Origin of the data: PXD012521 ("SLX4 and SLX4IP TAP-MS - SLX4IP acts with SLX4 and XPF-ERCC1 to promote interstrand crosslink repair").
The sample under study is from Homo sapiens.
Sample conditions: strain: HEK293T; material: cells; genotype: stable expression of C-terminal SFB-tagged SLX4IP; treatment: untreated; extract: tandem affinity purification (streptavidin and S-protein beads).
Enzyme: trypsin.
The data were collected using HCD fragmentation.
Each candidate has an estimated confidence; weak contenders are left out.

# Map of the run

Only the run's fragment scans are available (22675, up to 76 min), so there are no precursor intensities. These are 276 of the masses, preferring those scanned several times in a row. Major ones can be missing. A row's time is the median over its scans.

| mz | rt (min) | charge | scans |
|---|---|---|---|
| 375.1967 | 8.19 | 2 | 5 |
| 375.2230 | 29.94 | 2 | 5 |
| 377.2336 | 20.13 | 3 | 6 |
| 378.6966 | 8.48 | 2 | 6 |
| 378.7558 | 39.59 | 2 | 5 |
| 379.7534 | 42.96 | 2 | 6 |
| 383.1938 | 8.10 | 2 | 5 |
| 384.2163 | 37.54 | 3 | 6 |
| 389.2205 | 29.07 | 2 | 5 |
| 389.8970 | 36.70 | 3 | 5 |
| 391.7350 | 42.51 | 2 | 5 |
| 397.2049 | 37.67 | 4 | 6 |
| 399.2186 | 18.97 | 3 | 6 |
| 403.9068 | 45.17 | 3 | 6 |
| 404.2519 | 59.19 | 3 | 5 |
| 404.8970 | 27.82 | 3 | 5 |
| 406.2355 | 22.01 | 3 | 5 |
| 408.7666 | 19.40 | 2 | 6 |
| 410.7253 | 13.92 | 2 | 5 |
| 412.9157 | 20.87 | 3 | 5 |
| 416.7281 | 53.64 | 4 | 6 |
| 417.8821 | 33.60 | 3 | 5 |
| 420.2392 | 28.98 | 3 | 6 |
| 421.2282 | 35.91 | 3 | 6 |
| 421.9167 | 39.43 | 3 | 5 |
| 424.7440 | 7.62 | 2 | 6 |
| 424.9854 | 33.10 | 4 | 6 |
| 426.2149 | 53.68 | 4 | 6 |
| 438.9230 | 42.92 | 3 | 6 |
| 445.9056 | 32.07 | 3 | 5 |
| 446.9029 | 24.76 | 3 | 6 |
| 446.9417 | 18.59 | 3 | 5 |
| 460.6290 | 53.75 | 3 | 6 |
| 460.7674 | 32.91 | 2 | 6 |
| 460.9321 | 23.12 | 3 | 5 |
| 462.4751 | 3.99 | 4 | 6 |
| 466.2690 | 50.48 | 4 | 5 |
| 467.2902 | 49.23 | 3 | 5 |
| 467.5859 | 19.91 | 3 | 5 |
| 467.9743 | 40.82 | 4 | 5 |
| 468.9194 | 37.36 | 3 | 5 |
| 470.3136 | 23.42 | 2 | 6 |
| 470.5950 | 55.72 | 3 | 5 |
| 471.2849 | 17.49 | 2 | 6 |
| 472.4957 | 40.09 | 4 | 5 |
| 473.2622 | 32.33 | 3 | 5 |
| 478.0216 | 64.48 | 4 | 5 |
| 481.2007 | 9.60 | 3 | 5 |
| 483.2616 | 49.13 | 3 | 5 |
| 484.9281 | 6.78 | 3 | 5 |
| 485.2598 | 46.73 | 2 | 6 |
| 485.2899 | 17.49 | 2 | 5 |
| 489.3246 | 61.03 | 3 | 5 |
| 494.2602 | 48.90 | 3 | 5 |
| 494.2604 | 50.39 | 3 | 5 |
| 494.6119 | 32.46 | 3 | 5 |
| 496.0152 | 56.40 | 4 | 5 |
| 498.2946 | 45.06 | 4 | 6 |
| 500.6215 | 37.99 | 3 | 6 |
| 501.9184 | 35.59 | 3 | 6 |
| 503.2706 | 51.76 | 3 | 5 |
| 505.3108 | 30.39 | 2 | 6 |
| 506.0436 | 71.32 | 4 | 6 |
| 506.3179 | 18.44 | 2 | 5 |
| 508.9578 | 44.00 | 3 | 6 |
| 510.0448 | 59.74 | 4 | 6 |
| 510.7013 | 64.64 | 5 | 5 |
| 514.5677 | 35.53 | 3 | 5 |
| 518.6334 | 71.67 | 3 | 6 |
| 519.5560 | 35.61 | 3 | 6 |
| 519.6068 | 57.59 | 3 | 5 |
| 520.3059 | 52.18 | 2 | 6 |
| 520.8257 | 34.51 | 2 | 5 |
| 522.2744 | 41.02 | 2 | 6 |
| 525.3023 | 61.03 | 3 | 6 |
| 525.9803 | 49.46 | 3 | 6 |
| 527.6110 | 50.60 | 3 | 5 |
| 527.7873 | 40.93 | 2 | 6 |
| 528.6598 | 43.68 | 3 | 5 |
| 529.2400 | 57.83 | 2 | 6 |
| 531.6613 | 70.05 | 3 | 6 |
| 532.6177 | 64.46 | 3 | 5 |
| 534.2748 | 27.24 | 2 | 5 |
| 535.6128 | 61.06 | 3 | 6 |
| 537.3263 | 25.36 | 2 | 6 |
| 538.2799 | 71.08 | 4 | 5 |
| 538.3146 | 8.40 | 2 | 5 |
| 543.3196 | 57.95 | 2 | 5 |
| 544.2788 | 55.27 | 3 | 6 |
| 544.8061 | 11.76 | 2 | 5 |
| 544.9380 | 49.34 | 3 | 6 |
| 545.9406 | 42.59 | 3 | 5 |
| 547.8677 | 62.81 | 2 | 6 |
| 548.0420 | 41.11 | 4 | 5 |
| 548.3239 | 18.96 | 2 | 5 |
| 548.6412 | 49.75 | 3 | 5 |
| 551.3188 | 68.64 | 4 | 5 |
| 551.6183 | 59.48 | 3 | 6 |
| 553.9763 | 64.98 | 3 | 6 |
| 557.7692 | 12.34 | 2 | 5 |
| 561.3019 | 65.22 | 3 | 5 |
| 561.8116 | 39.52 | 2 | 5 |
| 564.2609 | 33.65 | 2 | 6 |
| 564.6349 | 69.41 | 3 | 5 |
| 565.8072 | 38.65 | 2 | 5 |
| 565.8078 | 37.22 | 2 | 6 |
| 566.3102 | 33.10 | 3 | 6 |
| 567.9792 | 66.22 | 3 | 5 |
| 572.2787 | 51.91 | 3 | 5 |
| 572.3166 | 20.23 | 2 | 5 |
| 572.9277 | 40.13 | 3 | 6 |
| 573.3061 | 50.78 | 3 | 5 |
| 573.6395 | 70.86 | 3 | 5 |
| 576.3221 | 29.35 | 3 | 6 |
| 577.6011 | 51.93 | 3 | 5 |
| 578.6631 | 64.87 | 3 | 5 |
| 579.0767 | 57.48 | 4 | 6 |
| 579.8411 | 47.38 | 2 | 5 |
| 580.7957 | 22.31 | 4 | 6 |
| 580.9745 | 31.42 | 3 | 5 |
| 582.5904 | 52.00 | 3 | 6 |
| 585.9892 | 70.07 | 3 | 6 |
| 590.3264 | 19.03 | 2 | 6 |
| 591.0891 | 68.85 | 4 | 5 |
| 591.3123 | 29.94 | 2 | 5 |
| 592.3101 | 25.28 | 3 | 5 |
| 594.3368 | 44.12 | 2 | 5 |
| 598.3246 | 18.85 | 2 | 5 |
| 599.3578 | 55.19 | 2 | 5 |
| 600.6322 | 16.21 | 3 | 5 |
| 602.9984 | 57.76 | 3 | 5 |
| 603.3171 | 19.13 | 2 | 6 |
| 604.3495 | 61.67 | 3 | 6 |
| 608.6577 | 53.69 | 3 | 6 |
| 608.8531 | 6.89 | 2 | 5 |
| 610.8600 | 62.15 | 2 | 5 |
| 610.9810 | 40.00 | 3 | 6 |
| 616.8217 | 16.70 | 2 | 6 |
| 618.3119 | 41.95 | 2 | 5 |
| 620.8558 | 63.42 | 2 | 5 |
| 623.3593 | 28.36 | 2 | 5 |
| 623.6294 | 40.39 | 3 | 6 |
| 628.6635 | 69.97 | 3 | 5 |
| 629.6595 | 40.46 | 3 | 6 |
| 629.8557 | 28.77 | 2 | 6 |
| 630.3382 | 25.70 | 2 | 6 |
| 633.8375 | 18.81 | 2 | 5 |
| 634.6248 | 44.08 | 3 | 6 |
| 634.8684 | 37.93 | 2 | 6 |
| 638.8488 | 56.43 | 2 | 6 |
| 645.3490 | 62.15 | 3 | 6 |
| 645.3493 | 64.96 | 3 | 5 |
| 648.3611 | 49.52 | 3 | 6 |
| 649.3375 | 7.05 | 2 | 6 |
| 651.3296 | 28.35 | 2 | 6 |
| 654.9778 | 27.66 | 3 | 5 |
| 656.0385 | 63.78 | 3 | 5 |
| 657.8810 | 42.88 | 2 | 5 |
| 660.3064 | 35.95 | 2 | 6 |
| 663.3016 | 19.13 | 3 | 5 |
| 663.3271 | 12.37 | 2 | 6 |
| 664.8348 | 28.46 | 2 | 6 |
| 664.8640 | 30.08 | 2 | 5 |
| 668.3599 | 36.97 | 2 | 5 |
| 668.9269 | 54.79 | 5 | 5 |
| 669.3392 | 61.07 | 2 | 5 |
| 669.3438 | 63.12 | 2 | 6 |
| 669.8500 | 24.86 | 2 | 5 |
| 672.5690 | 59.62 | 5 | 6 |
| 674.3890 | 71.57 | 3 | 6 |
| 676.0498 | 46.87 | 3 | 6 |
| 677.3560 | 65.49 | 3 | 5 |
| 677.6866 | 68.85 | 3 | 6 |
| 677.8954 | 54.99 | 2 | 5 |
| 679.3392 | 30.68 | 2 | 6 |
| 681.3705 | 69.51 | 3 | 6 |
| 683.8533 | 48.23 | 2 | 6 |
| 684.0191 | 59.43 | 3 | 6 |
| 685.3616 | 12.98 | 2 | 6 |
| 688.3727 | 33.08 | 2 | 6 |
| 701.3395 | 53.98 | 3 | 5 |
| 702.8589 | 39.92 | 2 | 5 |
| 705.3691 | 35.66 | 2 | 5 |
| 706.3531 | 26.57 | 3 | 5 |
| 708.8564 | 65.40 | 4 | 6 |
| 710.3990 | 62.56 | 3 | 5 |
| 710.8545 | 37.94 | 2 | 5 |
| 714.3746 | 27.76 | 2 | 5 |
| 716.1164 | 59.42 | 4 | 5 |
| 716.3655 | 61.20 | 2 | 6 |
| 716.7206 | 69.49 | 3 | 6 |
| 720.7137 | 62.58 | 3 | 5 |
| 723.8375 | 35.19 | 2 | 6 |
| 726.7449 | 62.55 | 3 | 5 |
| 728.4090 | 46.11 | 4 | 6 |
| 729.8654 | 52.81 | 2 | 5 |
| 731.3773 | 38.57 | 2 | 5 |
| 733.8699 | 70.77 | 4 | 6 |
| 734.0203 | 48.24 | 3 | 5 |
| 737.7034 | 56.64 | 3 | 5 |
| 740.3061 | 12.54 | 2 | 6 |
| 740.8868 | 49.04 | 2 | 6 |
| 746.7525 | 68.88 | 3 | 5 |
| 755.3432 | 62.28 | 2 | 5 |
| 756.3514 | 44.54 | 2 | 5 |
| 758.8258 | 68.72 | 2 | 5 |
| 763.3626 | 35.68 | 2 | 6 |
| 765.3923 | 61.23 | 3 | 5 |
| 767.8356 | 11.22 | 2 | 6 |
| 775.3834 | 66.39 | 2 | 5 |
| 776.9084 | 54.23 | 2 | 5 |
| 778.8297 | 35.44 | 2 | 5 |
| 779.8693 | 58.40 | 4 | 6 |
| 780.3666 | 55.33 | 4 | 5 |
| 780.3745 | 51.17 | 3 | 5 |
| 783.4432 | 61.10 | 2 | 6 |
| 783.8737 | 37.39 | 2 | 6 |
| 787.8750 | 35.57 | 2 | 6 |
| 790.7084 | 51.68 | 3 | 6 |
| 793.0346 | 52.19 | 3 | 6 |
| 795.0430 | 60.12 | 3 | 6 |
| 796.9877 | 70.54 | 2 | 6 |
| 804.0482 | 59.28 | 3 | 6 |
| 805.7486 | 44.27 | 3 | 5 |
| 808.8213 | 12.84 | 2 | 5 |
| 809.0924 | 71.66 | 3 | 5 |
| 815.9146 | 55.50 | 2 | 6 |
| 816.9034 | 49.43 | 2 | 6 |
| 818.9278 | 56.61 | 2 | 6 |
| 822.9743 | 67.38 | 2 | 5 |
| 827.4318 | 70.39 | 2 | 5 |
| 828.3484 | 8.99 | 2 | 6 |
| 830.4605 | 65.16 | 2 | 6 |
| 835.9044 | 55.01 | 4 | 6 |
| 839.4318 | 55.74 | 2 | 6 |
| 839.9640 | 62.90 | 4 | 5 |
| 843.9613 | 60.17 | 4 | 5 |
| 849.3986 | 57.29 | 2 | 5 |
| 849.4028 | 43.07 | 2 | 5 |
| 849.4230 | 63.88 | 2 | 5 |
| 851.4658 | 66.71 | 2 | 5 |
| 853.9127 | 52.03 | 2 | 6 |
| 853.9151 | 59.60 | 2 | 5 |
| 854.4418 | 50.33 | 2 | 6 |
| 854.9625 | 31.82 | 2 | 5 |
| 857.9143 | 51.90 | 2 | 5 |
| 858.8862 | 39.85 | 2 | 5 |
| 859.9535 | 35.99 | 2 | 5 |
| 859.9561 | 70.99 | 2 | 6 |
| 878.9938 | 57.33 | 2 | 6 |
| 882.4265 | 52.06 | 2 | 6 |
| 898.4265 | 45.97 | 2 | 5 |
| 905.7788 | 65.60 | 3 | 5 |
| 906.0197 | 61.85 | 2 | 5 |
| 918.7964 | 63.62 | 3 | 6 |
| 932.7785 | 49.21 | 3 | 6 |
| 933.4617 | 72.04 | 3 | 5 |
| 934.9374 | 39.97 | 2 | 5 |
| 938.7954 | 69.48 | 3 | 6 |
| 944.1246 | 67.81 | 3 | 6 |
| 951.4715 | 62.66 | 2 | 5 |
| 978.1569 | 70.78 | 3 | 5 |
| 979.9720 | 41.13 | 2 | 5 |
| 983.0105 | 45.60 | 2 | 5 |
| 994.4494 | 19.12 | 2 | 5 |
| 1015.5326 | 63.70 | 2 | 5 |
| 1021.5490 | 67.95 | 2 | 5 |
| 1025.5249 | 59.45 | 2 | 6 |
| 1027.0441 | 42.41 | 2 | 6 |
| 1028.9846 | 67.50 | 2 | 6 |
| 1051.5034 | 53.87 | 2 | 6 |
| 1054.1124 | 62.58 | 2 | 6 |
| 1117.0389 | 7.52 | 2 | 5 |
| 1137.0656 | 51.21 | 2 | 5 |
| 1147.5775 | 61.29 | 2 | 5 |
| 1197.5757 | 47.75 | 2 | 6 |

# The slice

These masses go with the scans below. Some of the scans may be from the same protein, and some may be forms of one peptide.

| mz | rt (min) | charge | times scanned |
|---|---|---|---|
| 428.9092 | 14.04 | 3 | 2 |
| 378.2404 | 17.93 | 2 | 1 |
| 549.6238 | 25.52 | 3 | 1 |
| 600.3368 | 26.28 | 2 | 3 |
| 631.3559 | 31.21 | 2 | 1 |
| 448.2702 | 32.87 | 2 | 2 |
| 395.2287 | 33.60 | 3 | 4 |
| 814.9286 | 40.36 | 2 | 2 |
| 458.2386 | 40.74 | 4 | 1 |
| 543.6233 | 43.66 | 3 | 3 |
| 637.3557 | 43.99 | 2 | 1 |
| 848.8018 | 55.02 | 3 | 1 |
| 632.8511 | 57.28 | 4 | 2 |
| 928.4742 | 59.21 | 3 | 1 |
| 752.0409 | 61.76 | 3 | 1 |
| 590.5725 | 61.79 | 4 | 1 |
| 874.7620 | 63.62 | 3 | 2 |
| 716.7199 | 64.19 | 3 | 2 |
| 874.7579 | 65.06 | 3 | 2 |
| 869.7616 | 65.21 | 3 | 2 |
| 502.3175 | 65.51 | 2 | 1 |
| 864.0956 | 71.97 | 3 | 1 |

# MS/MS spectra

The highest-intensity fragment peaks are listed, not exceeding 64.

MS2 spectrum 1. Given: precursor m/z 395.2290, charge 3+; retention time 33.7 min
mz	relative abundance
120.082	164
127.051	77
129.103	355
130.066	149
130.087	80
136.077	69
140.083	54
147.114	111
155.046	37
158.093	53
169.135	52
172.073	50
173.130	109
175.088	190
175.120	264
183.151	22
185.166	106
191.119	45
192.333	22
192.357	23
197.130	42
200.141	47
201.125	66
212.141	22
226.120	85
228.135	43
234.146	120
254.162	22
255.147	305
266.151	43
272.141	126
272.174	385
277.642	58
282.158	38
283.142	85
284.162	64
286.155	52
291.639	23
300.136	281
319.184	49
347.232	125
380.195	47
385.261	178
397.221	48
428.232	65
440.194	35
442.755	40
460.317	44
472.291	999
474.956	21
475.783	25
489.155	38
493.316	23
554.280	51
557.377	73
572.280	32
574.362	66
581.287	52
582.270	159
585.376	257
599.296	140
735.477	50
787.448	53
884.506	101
Best candidate: GNKPW(+15.99)ISLPR (75%)
Source protein: Small ribosomal subunit protein eS4, X isoform (RPS4X, P62701) (or a close relative), if the peptide is right
What each peak is: y4+ at 472.291, y2+ at 272.174, y2-NH3+ at 255.147, int PW(+15.99) at 300.136, y1+ at 175.120, y5+ at 585.376, y3+ at 385.261, b5-NH3+ at 582.270, b5+ at 599.296, int PW(+15.99)-CO at 272.141, int IS-CO at 173.130, y7+ at 884.506, b3-NH3+ at 283.142, int IS at 201.125, int KPW(+15.99) at 428.232, y1-NH3+ at 158.093, y6+ at 787.448, b5-H2O+ at 581.287, b2+ at 172.073, b4+ at 397.221, b4-NH3+ at 380.195, y4-NH3++ at 228.135, y7++ at 442.755, b3-H2O+ at 282.158, b2-NH3+ at 155.046, b5-NH3++ at 291.639, y2-H2O+ at 254.162

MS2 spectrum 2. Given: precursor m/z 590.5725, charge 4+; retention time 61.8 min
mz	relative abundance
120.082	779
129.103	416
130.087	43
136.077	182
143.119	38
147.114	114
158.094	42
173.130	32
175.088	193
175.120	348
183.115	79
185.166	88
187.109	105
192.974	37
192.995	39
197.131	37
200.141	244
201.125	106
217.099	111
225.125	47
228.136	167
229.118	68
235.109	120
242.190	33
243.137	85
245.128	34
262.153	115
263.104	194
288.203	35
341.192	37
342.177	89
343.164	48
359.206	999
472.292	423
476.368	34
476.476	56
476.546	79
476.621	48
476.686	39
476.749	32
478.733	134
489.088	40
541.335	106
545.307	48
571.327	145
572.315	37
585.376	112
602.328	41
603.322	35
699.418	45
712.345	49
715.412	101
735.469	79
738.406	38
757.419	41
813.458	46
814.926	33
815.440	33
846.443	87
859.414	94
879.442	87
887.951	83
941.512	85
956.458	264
Best candidate: FDVQLKDLEKW(+15.99)QNNLLPSR (70%)
Source protein: Small ribosomal subunit protein uS8 (RPS15A, P62244), if the peptide is right
What each peak is: y3+ at 359.206, Imm-F at 120.082, y4+ at 472.292, y1+ at 175.120, b2+ at 263.104, y4-NH3++ at 228.136, a2+ at 235.109, y2+ at 262.153, y5+ at 585.376, int DL-CO at 201.125, y3-NH3+ at 342.177, b7+ at 846.443, b14-NH3++ at 879.442, int LE at 243.137, y8+ at 941.512, b14++ at 887.951, int DL at 229.118, int DVQ at 343.164, int LE-H2O at 225.125, y7+ at 813.458, y6+ at 699.418, y1-NH3+ at 158.094, y12++ at 757.419, y3-H2O+ at 341.192, b5+ at 603.322, y2-NH3+ at 245.128, y13++ at 814.926, int LK at 242.190

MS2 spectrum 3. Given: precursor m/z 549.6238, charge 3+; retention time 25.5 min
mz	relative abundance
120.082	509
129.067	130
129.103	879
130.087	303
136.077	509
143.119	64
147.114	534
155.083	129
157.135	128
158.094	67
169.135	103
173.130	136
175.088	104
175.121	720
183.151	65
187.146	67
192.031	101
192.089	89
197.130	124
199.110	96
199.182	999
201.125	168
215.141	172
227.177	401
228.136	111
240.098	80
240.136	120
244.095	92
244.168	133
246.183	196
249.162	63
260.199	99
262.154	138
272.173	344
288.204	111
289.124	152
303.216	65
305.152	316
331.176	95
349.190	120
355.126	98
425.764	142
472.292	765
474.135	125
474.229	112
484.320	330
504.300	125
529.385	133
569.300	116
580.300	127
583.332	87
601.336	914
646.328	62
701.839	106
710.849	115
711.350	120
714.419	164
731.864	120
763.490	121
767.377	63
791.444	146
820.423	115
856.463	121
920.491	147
Best candidate: IIEDQQESLNKW(+15.99)K (90%)
Source protein: Lupus La protein (SSB, P05455)
What each peak is: a2+ at 199.182, y1-H2O+ at 129.103, y1+ at 147.114, b2+ at 227.177, y1-NH3+ at 130.087, y7+ at 920.491, y6+ at 791.444, y9-NH3++ at 580.300, y11++ iso1 at 711.350, y2+ at 349.190, y11++ at 710.849, y11+++ at 474.229, y11-H2O++ at 701.839, y12++ at 767.377, y10++ at 646.328

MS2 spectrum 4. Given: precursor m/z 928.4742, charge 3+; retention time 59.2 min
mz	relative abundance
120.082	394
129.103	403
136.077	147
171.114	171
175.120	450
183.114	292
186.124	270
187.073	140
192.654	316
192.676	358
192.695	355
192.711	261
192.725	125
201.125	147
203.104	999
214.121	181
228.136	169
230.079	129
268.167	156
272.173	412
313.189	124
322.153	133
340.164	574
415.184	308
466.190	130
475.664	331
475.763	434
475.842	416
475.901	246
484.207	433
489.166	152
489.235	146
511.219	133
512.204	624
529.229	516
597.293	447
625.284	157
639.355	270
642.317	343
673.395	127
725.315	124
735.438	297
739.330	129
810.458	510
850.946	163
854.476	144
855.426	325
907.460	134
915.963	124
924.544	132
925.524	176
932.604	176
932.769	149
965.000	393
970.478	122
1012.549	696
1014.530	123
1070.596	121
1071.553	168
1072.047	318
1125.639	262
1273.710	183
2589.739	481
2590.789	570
Best candidate: LGEDNINVVEGNEQFISASKSIVHPS (99%)
Source protein: Serine protease 1 (PRSS1, P00760, Bos taurus), a common contaminant
What each peak is: y2+ at 203.104, y10+ at 1012.549, b5-NH3+ at 512.204, y3+ at 340.164, b5+ at 529.229, Imm-F at 120.082, y18++ at 965.000, b6+ at 642.317, b8+ at 855.426, y20++ iso1 at 1072.047, b4+ at 415.184, int IS-H2O at 183.114, y6+ at 639.355, int NV-CO at 186.124, y11+ at 1125.639, int NV at 214.121, y9+ at 925.524, b2+ at 171.114, int NI at 228.136, y20++ at 1071.553, y16++ at 850.946, b6-NH3+ at 625.284, int IS at 201.125, y8+ at 854.476, int GE at 187.073, y3-H2O+ at 322.153, b5-H2O+ at 511.219, int DN at 230.079, b7-NH3+ at 739.330, int NVV at 313.189, y19++ at 1014.530

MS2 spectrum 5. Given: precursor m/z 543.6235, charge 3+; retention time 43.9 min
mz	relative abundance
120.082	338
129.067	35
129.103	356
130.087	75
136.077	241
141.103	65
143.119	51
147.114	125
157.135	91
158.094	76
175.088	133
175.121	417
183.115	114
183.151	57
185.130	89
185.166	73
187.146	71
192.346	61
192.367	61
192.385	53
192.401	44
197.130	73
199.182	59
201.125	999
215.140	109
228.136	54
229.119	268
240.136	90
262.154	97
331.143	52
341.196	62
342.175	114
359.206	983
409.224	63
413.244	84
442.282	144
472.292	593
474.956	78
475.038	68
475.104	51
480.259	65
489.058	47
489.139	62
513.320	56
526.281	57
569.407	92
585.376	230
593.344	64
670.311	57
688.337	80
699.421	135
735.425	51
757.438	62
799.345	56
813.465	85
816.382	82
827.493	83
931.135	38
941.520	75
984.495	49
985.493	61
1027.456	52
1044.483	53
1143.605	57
Best candidate: DLEKW(+15.99)QNNLLPSR (90%)
Source protein: Small ribosomal subunit protein uS8 (RPS15A, P62244)
What each peak is: a2+ at 201.125, y3+ at 359.206, y4+ at 472.292, y1+ at 175.121, b2+ at 229.119, y5+ at 585.376, y6+ at 699.421, y2+ at 262.154, y7+ at 813.465, b5+ at 688.337, y1-NH3+ at 158.094, y8+ at 941.520, y3-H2O+ at 341.196, y9+ at 1143.605, y4-NH3++ at 228.136, b8+ at 1044.483, int W(+15.99)Q at 331.143, b8-NH3+ at 1027.456

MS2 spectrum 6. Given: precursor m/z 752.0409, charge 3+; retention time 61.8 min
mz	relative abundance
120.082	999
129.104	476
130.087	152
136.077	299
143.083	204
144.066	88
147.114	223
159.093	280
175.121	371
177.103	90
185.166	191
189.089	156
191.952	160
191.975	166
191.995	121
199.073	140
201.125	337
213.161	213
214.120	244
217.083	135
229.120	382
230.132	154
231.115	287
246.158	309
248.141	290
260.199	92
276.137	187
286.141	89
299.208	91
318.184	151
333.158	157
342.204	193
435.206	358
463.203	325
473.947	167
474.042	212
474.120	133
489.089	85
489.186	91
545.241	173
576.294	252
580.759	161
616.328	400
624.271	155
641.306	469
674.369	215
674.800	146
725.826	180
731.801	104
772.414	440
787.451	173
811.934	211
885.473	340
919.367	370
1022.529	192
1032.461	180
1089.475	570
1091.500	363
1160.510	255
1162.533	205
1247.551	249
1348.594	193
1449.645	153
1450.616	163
Best candidate: QFGFIVLTTSAGIM(+31.99)DHEEAR (85%)
Source protein: Small ribosomal subunit protein uS8 (RPS15A, P62244)
What each peak is: Imm-F at 120.082, y9+ at 1089.475, y5+ at 641.306, y1+ at 175.121, y7+ at 919.367, b4-NH3+ at 463.203, y2+ at 246.158, a2+ at 248.141, y10+ at 1160.510, y11+ at 1247.551, b6-H2O+ at 674.369, int IV at 213.161, y12+ at 1348.594, int IV-CO at 185.166, b2+ at 276.137, y8+ at 1032.461, y9++ at 545.241, b7-H2O+ at 787.451, y10++ at 580.759, b3+ at 333.158, int TS at 189.089, y11++ at 624.271, y13+ at 1449.645, int GFI at 318.184, y12++ at 674.800

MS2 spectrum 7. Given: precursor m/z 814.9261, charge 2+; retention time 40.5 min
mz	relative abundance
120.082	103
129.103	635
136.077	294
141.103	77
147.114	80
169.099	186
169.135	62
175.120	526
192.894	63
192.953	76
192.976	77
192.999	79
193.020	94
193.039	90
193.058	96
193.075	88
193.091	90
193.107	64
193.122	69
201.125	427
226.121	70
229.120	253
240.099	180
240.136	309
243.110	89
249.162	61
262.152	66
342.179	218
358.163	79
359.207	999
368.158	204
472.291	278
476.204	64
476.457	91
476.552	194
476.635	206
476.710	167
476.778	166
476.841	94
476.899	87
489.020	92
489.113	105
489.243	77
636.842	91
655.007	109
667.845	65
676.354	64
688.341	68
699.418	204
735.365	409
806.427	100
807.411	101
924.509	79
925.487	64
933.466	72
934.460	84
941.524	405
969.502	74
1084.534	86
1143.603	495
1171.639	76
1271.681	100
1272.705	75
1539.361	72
Same neutral mass as scan 5, at another charge, but 3 min earlier. Recurring here: scan 5's b5+, y1+, y2+, y3+, y4+, y6+, y8+ and y9+.
Best candidate: DLEKW(+15.99)QNNLLPSR (90%)
Source protein: Small ribosomal subunit protein uS8 (RPS15A, P62244)
What each peak is: y3+ at 359.207, y1+ at 175.120, y9+ at 1143.603, a2+ at 201.125, y8+ at 941.524, y4+ at 472.291, b2+ at 229.120, y3-NH3+ at 342.179, y6+ at 699.418, b3+ at 358.163, b5+ at 688.341, y2+ at 262.152

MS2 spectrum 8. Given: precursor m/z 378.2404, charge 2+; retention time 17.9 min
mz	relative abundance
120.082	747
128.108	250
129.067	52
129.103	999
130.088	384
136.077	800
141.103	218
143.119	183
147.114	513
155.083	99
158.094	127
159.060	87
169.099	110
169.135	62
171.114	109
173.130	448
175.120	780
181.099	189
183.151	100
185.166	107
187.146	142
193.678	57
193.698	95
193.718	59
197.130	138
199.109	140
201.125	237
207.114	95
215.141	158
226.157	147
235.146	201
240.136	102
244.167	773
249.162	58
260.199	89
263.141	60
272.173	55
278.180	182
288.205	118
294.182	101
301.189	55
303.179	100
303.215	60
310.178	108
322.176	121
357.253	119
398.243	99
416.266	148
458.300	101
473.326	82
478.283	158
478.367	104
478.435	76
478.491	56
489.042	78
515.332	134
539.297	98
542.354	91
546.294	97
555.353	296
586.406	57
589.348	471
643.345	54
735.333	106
Best candidate: VTPTLPK (99%)
Source protein: Histone lysine demethylase PHF8 (PHF8, Q9UPP1)
What each peak is: y1-H2O+ at 129.103, y2+ at 244.167, y1+ at 147.114, a2+ at 173.130, y1-NH3+ at 130.088, y5+ at 555.353, b2+ at 201.125, y5++ at 278.180, y2-H2O+ at 226.157, y3+ at 357.253, y4+ at 458.300

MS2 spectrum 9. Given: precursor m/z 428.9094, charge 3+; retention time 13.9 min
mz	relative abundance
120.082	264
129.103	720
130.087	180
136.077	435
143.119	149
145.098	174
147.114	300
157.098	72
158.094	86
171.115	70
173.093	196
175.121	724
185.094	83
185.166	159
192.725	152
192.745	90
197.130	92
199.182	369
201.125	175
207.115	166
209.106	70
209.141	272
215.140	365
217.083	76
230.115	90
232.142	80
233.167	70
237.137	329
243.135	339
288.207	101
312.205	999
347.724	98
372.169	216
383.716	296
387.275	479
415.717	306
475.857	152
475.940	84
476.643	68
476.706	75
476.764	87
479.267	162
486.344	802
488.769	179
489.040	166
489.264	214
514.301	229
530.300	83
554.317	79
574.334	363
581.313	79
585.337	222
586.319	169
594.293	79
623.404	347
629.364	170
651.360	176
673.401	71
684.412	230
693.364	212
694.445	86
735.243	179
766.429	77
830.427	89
Best candidate: ILEVHVDKGM(+15.99)K (99%)
Source protein: DnaJ homolog subfamily A member 2 (DNAJA2, O60884)
What each peak is: y1-H2O+ at 129.103, a2+ at 199.182, b5-H2O+ at 574.334, y7++ at 415.717, y1+ at 147.114, y7-CH4SO++ at 383.716, y6+ at 693.364, y1-NH3+ at 130.087, y6-CH4SO+ at 629.364, y10++ at 586.319, y4+ at 479.267, y7+ at 830.427, y5-CH4SO+ at 530.300, y5+ at 594.293, y10-CH4SO++ at 554.317, y7-CH4SO+ at 766.429, b6-H2O+ at 673.401

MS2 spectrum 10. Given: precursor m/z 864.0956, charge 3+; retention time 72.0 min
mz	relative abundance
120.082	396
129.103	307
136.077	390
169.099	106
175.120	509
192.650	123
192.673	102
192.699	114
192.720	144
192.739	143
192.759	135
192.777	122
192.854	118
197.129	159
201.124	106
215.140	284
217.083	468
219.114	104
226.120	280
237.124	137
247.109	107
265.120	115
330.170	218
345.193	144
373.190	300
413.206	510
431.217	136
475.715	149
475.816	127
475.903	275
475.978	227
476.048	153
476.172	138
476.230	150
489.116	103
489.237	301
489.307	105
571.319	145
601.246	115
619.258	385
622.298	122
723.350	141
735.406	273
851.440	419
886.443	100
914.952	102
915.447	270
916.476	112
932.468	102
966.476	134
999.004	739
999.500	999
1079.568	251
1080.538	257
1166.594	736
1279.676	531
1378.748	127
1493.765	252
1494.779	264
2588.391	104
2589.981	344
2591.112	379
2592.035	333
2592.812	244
Best candidate: TDITYPAGFMDVISIDKTGENFR (99%)
Source protein: Small ribosomal subunit protein eS4, X isoform (RPS4X, P62701)
What each peak is: y18++ iso1 at 999.500, y18++ at 999.004, y10+ at 1166.594, y11+ at 1279.676, b4-H2O+ at 413.206, y1+ at 175.120, b2+ at 217.083, y7+ at 851.440, Imm-F at 120.082, Imm-Y at 136.077, int PAGFMD at 619.258, int PAGF at 373.190, int IT at 215.140, int PAG at 226.120, y13+ iso1 at 1494.779, y19++ at 1080.538, y13+ at 1493.765, y9+ at 1079.568, b3+ at 330.170, int IT-H2O at 197.129, y6+ at 723.350, int TY-CO at 237.124, b4+ at 431.217, b9+ at 966.476, y12+ at 1378.748, y5+ at 622.298, int TY at 265.120, int TY-H2O at 247.109, int PA at 169.099, int IS at 201.124, y16++ at 914.952, y15++ at 886.443

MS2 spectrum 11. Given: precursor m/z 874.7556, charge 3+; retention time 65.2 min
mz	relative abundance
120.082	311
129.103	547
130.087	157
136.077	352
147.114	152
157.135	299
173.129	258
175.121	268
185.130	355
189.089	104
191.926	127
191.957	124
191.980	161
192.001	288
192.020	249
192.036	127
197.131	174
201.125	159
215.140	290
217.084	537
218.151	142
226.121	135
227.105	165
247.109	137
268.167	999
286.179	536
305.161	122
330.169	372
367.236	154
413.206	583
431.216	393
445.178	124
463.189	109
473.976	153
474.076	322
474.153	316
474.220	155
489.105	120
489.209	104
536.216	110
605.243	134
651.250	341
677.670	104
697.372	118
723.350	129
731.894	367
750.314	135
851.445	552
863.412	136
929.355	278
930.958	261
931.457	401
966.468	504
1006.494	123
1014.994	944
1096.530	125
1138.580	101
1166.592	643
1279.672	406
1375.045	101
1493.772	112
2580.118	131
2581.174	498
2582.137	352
Relative to scan 10, the neutral mass is about 31.98 Da heavier. Shared peaks include scan 10's b4+, b9+, y1+, y6+, y7+, y10+, y11+ and y13+. Shifted by that mass, divided by the ion's charge: that scan's y16++ to 930.958, y18++ to 1014.994, y19++ to 1096.530.
Best candidate: TDITYPAGFM(+31.99)DVISIDKTGENFR (85%)
Source protein: Small ribosomal subunit protein eS4, X isoform (RPS4X, P62701)
What each peak is: y18++ at 1014.994, y10+ at 1166.592, b4-H2O+ at 413.206, y7+ at 851.445, b2+ at 217.084, b9+ at 966.468, y11+ at 1279.672, y16++ iso1 at 931.457, b4+ at 431.216, b3+ at 330.169, Imm-Y at 136.077, int PAGFM(+31.99)D at 651.250, Imm-F at 120.082, y1+ at 175.121, y16++ at 930.958, int PAG at 226.121, y6+ at 723.350, y19++ at 1096.530, y18-NH3++ at 1006.494, y2-NH3+ at 305.161, y13+ at 1493.772, a2+ at 189.089

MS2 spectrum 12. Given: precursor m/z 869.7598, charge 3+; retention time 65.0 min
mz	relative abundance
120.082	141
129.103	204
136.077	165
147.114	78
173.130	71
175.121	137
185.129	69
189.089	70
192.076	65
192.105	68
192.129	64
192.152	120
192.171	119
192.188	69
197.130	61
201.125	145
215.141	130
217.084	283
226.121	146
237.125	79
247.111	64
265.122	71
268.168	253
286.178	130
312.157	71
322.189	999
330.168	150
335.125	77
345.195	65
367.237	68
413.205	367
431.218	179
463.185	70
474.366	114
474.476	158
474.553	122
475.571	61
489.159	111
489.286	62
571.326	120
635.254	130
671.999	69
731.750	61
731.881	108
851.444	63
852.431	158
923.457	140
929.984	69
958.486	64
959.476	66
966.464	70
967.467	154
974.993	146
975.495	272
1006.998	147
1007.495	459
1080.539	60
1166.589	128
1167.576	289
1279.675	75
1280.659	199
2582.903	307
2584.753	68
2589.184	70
Compared with scan 10, the neutral mass is about 16.99 Da heavier. Shared peaks include that scan's b2+, b3+, b4+, b9+ and y1+. Moved by the same mass, divided by the ion's charge: that scan's y16++ to 923.457, y18++ to 1007.495.
Best candidate: TDITYPAGFM(+15.99)DVISIDKTGEN(+0.98)FR (98%)
Source protein: Small ribosomal subunit protein eS4, X isoform (RPS4X, P62701)
What each peak is: y2+ at 322.189, y18++ at 1007.495, b4-H2O+ at 413.205, y10+ at 1167.576, b2+ at 217.084, y18-CH4SO++ at 975.495, y11+ at 1280.659, b4+ at 431.218, Imm-Y at 136.077, y7+ at 852.431, y8+ at 967.467, b3+ at 330.168, int PAG at 226.121, int IS at 201.125, Imm-F at 120.082, y16++ at 923.457, y1+ at 175.121, int PAGFM(+15.99)D at 635.254, int IT at 215.141, int TY-CO at 237.125, int IS-CO at 173.130, int TY at 265.122, b3-H2O+ at 312.157, a2+ at 189.089, b9+ at 966.464, int TY-H2O at 247.111, int IT-H2O at 197.130, y9+ at 1080.539

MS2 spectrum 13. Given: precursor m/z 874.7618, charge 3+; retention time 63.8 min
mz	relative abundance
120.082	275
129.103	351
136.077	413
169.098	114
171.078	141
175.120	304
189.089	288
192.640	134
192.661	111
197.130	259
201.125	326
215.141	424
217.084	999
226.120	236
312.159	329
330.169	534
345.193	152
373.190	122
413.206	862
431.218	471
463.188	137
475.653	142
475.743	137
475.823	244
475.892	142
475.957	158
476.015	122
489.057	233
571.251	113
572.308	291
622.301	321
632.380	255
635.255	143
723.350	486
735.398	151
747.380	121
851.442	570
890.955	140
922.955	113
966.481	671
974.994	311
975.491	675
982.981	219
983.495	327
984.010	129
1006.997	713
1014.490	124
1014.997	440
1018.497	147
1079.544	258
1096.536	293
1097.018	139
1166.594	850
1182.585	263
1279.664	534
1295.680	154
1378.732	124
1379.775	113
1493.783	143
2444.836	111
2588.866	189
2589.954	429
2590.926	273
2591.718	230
Compared with scan 12, this peptide measures about 15.01 Da heavier. The peaks in common include scan 12's b2+, b3+, b4+ and y1+. Moved by the same mass, divided by the ion's charge: that scan's y18++ to 1014.997.
Best candidate: TDITYP(+15.99)AGFM(+15.99)DVISIDKTGENFR (70%)
Source protein: Small ribosomal subunit protein eS4, X isoform (RPS4X, P62701), if the peptide is right
What each peak is: b2+ at 217.084, b4-H2O+ at 413.206, y10+ at 1166.594, y8+ at 966.481, y7+ at 851.442, b3+ at 330.169, y11+ at 1279.664, y6+ at 723.350, b4+ at 431.218, y18++ at 1014.997, int IT at 215.141, Imm-Y at 136.077, b3-H2O+ at 312.159, int IS at 201.125, y5+ at 622.301, y1+ at 175.120, y19++ at 1096.536, a2+ at 189.089, Imm-F at 120.082, int IT-H2O at 197.130, y9+ at 1079.544, y13+ at 1493.783, y16-CH4SO++ at 890.955, y12+ at 1378.732, y13++ at 747.380, y16++ at 922.955

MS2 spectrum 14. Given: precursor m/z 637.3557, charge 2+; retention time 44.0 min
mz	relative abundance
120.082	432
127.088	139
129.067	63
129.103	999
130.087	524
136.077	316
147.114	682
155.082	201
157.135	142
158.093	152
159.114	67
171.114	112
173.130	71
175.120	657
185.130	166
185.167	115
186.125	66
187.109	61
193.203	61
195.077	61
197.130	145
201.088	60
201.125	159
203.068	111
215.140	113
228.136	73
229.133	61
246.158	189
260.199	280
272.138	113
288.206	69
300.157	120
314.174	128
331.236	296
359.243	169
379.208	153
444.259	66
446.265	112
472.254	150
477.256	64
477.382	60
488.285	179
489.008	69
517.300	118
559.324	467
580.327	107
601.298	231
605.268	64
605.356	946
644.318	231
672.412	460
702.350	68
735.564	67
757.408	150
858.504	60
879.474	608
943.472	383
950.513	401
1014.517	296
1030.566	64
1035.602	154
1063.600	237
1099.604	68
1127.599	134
Best candidate: (+27.99)-VRM(+15.99)NVLADALK (50%)
Source protein: Small ribosomal subunit protein uS8 (RPS15A, P62244), if the peptide is right
What each peak is: y1-H2O+ at 129.103, prec-CH4SO++ at 605.356, y1+ at 147.114, b8-CH4SO+ at 879.474, y1-NH3+ at 130.087, b9-CH4SO+ at 950.513, b8+ at 943.472, y3+ at 331.236, b9+ at 1014.517, y2+ at 260.199, b10-CH4SO+ at 1063.600, b5+ at 644.318, b6++ at 379.208, b6+ at 757.408, b10+ at 1127.599, int LAD at 300.157, y5+ at 517.300, y4+ at 446.265, b5-CH4SO+ at 580.327, a10+ at 1099.604

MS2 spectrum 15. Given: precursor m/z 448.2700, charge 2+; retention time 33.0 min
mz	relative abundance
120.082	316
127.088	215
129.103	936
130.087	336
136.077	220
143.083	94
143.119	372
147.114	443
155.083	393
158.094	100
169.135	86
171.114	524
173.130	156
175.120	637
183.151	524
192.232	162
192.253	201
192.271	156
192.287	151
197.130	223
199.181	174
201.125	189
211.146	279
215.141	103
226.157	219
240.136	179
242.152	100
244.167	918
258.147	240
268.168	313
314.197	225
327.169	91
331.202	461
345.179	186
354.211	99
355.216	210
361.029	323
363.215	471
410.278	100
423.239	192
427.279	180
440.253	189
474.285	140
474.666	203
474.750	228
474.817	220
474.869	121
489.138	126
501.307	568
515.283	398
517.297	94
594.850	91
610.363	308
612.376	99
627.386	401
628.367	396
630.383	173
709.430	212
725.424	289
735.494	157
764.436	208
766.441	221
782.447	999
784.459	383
Best candidate: AVPIGTP(+15.99)PK (65%)
Source protein: Protein PAT1 homolog 1 (PATL1, Q86TB9), if the peptide is right
What each peak is: y1-H2O+ at 129.103, y2+ at 244.167, b2+ at 171.114, y7++ at 363.215, y1+ at 147.114, y5+ at 515.283, y6+ at 628.367, a2+ at 143.119, y1-NH3+ at 130.087, b3+ at 268.168, y6-H2O+ at 610.363, y7+ at 725.424, y5++ at 258.147, y2-H2O+ at 226.157, y4-H2O+ at 440.253, y7-H2O++ at 354.211

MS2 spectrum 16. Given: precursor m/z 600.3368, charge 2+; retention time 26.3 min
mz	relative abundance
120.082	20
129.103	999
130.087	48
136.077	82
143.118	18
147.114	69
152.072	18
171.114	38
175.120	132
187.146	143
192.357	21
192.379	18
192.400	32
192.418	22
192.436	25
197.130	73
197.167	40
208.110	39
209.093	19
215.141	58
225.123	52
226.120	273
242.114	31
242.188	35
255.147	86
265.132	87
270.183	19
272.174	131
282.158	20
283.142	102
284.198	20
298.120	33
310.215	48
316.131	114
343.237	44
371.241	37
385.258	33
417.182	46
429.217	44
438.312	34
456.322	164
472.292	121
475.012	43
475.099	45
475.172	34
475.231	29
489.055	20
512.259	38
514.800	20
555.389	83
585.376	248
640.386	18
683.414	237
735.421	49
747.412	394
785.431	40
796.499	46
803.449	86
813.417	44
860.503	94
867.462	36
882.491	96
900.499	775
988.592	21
Best candidate: GNKPW(+31.99)ISLPR (90%)
Source protein: Small ribosomal subunit protein eS4, X isoform (RPS4X, P62701) (or a close relative)
What each peak is: y7+ at 900.499, y5+ at 585.376, y1+ at 175.120, y2+ at 272.174, y4+ at 472.292, b3-NH3+ at 283.142, y7-H2O+ at 882.491, y2-NH3+ at 255.147, y6+ at 803.449, int PW(+31.99)I at 429.217, y6-H2O+ at 785.431, y3+ at 385.258, b3-H2O+ at 282.158, y8++ at 514.800

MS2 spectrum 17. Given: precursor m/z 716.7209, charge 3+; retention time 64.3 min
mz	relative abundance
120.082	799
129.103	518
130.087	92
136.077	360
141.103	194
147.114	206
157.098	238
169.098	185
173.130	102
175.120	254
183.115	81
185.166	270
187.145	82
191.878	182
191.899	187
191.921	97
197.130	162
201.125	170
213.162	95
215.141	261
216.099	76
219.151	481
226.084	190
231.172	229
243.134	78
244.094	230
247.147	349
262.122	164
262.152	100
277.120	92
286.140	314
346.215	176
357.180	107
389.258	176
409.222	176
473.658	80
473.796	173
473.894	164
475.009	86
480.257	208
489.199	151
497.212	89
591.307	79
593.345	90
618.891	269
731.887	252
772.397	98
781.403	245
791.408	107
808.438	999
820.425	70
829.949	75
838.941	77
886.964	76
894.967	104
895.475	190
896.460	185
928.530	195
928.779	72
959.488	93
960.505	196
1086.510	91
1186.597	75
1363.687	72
Best candidate: LENDQIESLRQRFGGGQAK selected as M+2 (45%)
Source protein: Methionine--tRNA ligase, cytoplasmic (MARS1, P56192), if the peptide is right
What each peak is: Imm-F at 120.082, y1-H2O+ at 129.103, a2+ at 215.141, y1+ at 147.114, y16++ at 895.475, y3+ at 346.215, y2-NH3+ at 201.125, b3+ at 357.180, y1-NH3+ at 130.087, b2+ at 243.134, y16-NH3++ at 886.964

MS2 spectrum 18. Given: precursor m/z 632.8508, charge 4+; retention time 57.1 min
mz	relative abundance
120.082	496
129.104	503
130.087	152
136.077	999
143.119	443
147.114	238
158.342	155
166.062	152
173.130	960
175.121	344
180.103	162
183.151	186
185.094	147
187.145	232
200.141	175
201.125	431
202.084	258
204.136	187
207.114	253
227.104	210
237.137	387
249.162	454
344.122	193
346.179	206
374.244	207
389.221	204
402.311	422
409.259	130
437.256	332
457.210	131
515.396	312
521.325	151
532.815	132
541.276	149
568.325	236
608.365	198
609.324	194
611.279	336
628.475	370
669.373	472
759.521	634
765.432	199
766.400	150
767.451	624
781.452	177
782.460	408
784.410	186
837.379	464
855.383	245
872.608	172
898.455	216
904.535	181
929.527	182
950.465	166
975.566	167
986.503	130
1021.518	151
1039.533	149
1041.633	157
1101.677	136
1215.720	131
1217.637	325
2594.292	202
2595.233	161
Best candidate: SIVHPSYNSNTLNNDIMLIK(+14.02)LK (85%)
Source protein: Serine protease 1 (PRSS1, P00760, Bos taurus), a common contaminant
What each peak is: Imm-Y at 136.077, a2+ at 173.130, y6+ at 759.521, y1-H2O+ at 129.104, b2+ at 201.125, y3+ at 402.311, y5+ at 628.475, b4+ at 437.256, y4+ at 515.396, y1+ at 147.114, b8+ at 898.455, y10++ at 608.365, int NND at 344.122, b7+ at 784.410, y7+ at 872.608, y1-NH3+ at 130.087, b7-H2O+ at 766.400, y9+ at 1101.677, int LNND at 457.210, y10+ at 1215.720, a4+ at 409.259

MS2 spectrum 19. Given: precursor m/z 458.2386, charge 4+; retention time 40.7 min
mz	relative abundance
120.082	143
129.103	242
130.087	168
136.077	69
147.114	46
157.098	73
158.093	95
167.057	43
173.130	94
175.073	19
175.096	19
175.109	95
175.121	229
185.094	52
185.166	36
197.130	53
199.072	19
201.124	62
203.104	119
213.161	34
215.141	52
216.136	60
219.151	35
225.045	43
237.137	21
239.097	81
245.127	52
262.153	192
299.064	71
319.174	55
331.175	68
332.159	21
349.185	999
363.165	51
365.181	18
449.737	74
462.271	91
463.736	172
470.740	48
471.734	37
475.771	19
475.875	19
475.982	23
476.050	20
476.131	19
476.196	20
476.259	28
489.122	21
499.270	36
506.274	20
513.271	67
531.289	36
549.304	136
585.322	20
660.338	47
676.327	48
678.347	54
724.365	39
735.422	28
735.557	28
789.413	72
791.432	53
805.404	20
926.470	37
Best candidate: ELRRQNEDIEPTSSR (90%)
Source protein: WD repeat-containing protein 70 (WDR70, Q9NW82)
What each peak is: y3+ at 349.185, y1+ at 175.121, y2+ at 262.153, b7++ at 463.736, y1-NH3+ at 158.093, y7+ at 789.413, y3-H2O+ at 331.175, a2+ at 215.141, y2-NH3+ at 245.127, y6+ at 676.327, b7+ at 926.470, y3-NH3+ at 332.159, int SS at 175.073, y3++ at 175.096

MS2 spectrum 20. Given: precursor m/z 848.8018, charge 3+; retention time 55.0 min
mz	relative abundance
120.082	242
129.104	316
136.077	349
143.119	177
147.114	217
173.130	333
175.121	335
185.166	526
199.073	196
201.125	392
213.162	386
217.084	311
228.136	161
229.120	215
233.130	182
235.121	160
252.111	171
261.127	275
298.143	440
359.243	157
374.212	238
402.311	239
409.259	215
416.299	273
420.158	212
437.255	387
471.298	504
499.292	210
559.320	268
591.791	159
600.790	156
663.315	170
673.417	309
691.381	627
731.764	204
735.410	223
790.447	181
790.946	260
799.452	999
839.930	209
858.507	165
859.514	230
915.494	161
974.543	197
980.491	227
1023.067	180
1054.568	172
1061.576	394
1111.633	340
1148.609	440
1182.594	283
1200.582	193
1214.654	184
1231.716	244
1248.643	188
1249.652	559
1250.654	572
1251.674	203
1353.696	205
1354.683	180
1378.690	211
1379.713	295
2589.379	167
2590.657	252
Best candidate: SIVHPSYNSNTLNNDIM(+15.99)LIK(+14.02)LK (40%)
Source protein: Serine protease 1 (PRSS1, P00760, Bos taurus), a common contaminant, if the peptide is right
What each peak is: b2+ at 201.125, b4+ at 437.255, Imm-Y at 136.077, a2+ at 173.130, y1-H2O+ at 129.104, y10+ at 1231.716, y3+ at 402.311, y1+ at 147.114, a4+ at 409.259, b11+ at 1200.582, y18++ at 1054.568, b11-H2O++ at 591.791, b11++ at 600.790

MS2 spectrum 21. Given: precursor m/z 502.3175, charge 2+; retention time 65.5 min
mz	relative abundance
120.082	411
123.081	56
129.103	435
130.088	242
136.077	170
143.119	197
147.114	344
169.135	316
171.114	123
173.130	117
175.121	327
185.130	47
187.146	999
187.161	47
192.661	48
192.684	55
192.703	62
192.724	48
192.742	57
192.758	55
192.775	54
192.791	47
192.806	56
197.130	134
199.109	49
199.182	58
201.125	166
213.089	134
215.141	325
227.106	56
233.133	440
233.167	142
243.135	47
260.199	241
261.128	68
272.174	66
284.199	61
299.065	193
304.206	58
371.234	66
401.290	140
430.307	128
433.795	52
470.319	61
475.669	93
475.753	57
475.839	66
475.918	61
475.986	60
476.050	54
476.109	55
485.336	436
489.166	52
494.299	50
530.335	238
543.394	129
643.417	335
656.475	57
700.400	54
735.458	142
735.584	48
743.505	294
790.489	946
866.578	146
Best candidate: M(+15.99)LSLLGILK (99%)
Source protein: Intraflagellar transport protein 81 homolog (IFT81, Q8WYA0)
What each peak is: a2+ at 233.133, y1-H2O+ at 129.103, y1+ at 147.114, y7+ at 743.505, y1-NH3+ at 130.088, y2+ at 260.199, b2-CH4SO+ at 197.130, y5+ at 543.394, y4+ at 430.307, b2+ at 261.128, prec-CH4SO++ at 470.319, y6+ at 656.475

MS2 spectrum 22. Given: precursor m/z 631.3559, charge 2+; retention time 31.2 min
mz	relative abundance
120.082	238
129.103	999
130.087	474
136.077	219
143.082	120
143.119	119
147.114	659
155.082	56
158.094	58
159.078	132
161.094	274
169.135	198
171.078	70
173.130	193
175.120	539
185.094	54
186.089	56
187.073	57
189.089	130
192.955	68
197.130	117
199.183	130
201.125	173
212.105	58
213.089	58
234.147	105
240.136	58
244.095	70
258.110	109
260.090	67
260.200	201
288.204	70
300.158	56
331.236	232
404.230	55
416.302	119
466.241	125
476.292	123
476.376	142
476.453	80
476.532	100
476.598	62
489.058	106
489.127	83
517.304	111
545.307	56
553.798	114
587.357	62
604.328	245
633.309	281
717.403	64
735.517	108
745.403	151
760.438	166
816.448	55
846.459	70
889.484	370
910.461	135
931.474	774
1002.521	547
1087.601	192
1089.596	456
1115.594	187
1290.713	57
Best candidate: VRM(+31.99)NVLADALK (85%)
Source protein: Small ribosomal subunit protein uS8 (RPS15A, P62244)
What each peak is: y1-H2O+ at 129.103, b8+ at 931.474, y1+ at 147.114, b9+ at 1002.521, y1-NH3+ at 130.087, y3+ at 331.236, y2+ at 260.200, a10+ at 1087.601, b10+ at 1115.594, b6+ at 745.403, b8++ at 466.241, y5+ at 517.304, int ADA at 258.110, int LAD at 300.158, b7+ at 816.448

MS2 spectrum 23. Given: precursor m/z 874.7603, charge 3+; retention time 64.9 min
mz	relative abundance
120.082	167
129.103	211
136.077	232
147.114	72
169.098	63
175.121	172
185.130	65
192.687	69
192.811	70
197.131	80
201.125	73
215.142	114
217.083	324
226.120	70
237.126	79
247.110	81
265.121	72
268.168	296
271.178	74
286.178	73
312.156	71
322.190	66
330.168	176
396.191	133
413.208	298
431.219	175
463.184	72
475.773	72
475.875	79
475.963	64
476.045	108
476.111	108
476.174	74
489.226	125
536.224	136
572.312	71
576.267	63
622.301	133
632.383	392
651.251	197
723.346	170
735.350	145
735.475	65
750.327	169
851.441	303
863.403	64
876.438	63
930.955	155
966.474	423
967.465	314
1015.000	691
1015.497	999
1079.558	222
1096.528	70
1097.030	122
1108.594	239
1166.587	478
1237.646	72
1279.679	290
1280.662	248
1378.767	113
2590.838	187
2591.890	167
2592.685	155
The same precursor as scan 11 and at about the same time. The peaks in common include scan 11's y1+, y6+, y7+, y10+, y11+, y16++, y18++ and y19++.
Best candidate: TDITYPAGFM(+31.99)DVISIDKTGENFR (85%)
Source protein: Small ribosomal subunit protein eS4, X isoform (RPS4X, P62701)
What each peak is: y18++ iso1 at 1015.497, y18++ at 1015.000, y10+ at 1166.587, b9+ at 966.474, b2+ at 217.083, y7+ at 851.441, b4-H2O+ at 413.208, y11+ at 1279.679, Imm-Y at 136.077, y9+ at 1079.558, int PAGFM(+31.99)D at 651.251, b3+ at 330.168, b4+ at 431.219, y1+ at 175.121, y6+ at 723.346, Imm-F at 120.082, y16++ at 930.955, int PAGFM(+31.99) at 536.224, y5+ at 622.301, y19++ iso1 at 1097.030, int IT at 215.142, y12+ at 1378.767, int TY-H2O at 247.110, int IT-H2O at 197.131, int TY-CO at 237.126, int IS at 201.125, int TY at 265.121, b3-H2O+ at 312.156, y19++ at 1096.528, int PAG at 226.120, y2+ at 322.190, int PA at 169.098, b5-H2O+ at 576.267

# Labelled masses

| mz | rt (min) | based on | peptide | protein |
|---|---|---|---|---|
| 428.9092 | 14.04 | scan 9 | ILEVHVDKGM(+15.99)K | DNAJA2 |
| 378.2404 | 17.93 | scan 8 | VTPTLPK | PHF8 |
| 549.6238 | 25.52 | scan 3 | IIEDQQESLNKW(+15.99)K | SSB |
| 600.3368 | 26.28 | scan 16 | GNKPW(+31.99)ISLPR | RPS4X (or a close relative) |
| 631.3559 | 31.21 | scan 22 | VRM(+31.99)NVLADALK | RPS15A |
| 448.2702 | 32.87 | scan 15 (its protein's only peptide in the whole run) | AVPIGTP(+15.99)PK (uncertain) | PATL1, if the peptide is right (rests on one peptide) |
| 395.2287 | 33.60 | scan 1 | GNKPW(+15.99)ISLPR (uncertain) | RPS4X (or a close relative), if the peptide is right |
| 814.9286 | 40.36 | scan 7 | DLEKW(+15.99)QNNLLPSR | RPS15A |
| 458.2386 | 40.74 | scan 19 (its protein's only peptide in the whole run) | ELRRQNEDIEPTSSR | WDR70 (rests on one peptide) |
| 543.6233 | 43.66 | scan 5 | DLEKW(+15.99)QNNLLPSR | RPS15A |
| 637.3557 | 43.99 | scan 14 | (+27.99)-VRM(+15.99)NVLADALK (only a guess) | RPS15A, if the peptide is right |
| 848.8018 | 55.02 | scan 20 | SIVHPSYNSNTLNNDIM(+15.99)LIK(+14.02)LK (only a guess) | PRSS1 of Bos taurus, a contaminant, if the peptide is right |
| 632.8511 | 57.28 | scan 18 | SIVHPSYNSNTLNNDIMLIK(+14.02)LK | PRSS1 of Bos taurus, a contaminant |
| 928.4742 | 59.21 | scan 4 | LGEDNINVVEGNEQFISASKSIVHPS | PRSS1 of Bos taurus, a contaminant |
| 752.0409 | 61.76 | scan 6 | QFGFIVLTTSAGIM(+31.99)DHEEAR | RPS15A |
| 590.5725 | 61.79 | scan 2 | FDVQLKDLEKW(+15.99)QNNLLPSR (uncertain) | RPS15A, if the peptide is right |
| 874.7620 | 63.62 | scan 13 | TDITYP(+15.99)AGFM(+15.99)DVISIDKTGENFR (uncertain) | RPS4X, if the peptide is right |
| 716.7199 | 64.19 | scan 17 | LENDQIESLRQRFGGGQAK selected as M+2 (only a guess) | MARS1, if the peptide is right |
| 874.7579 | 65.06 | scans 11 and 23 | TDITYPAGFM(+31.99)DVISIDKTGENFR | RPS4X |
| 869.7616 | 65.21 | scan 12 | TDITYPAGFM(+15.99)DVISIDKTGEN(+0.98)FR | RPS4X |
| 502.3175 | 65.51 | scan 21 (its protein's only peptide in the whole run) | M(+15.99)LSLLGILK | IFT81 (rests on one peptide) |
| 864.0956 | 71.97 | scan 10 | TDITYPAGFMDVISIDKTGENFR | RPS4X |

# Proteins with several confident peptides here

- Scans 4 and 18: 2 peptides of Serine protease 1 (PRSS1, P00760, Bos taurus), a common contaminant. These scans cover residues 73-114 of its 246 residues. Scan 20 may belong here too.
- Scans 5, 6, 7 and 22: 3 peptides of Small ribosomal subunit protein uS8 (RPS15A, P62244). These scans cover residues 2-12 and 85-117 of its 130 residues. Scans 2 and 14 may belong here too.
- Scans 10, 11, 12, 16 and 23: 2 peptides of Small ribosomal subunit protein eS4, X isoform (RPS4X, P62701). These scans cover residues 78-100 and 231-240 of its 263 residues. 1 of the peptides could also come from a close relative. Scans 1 and 13 may belong here too.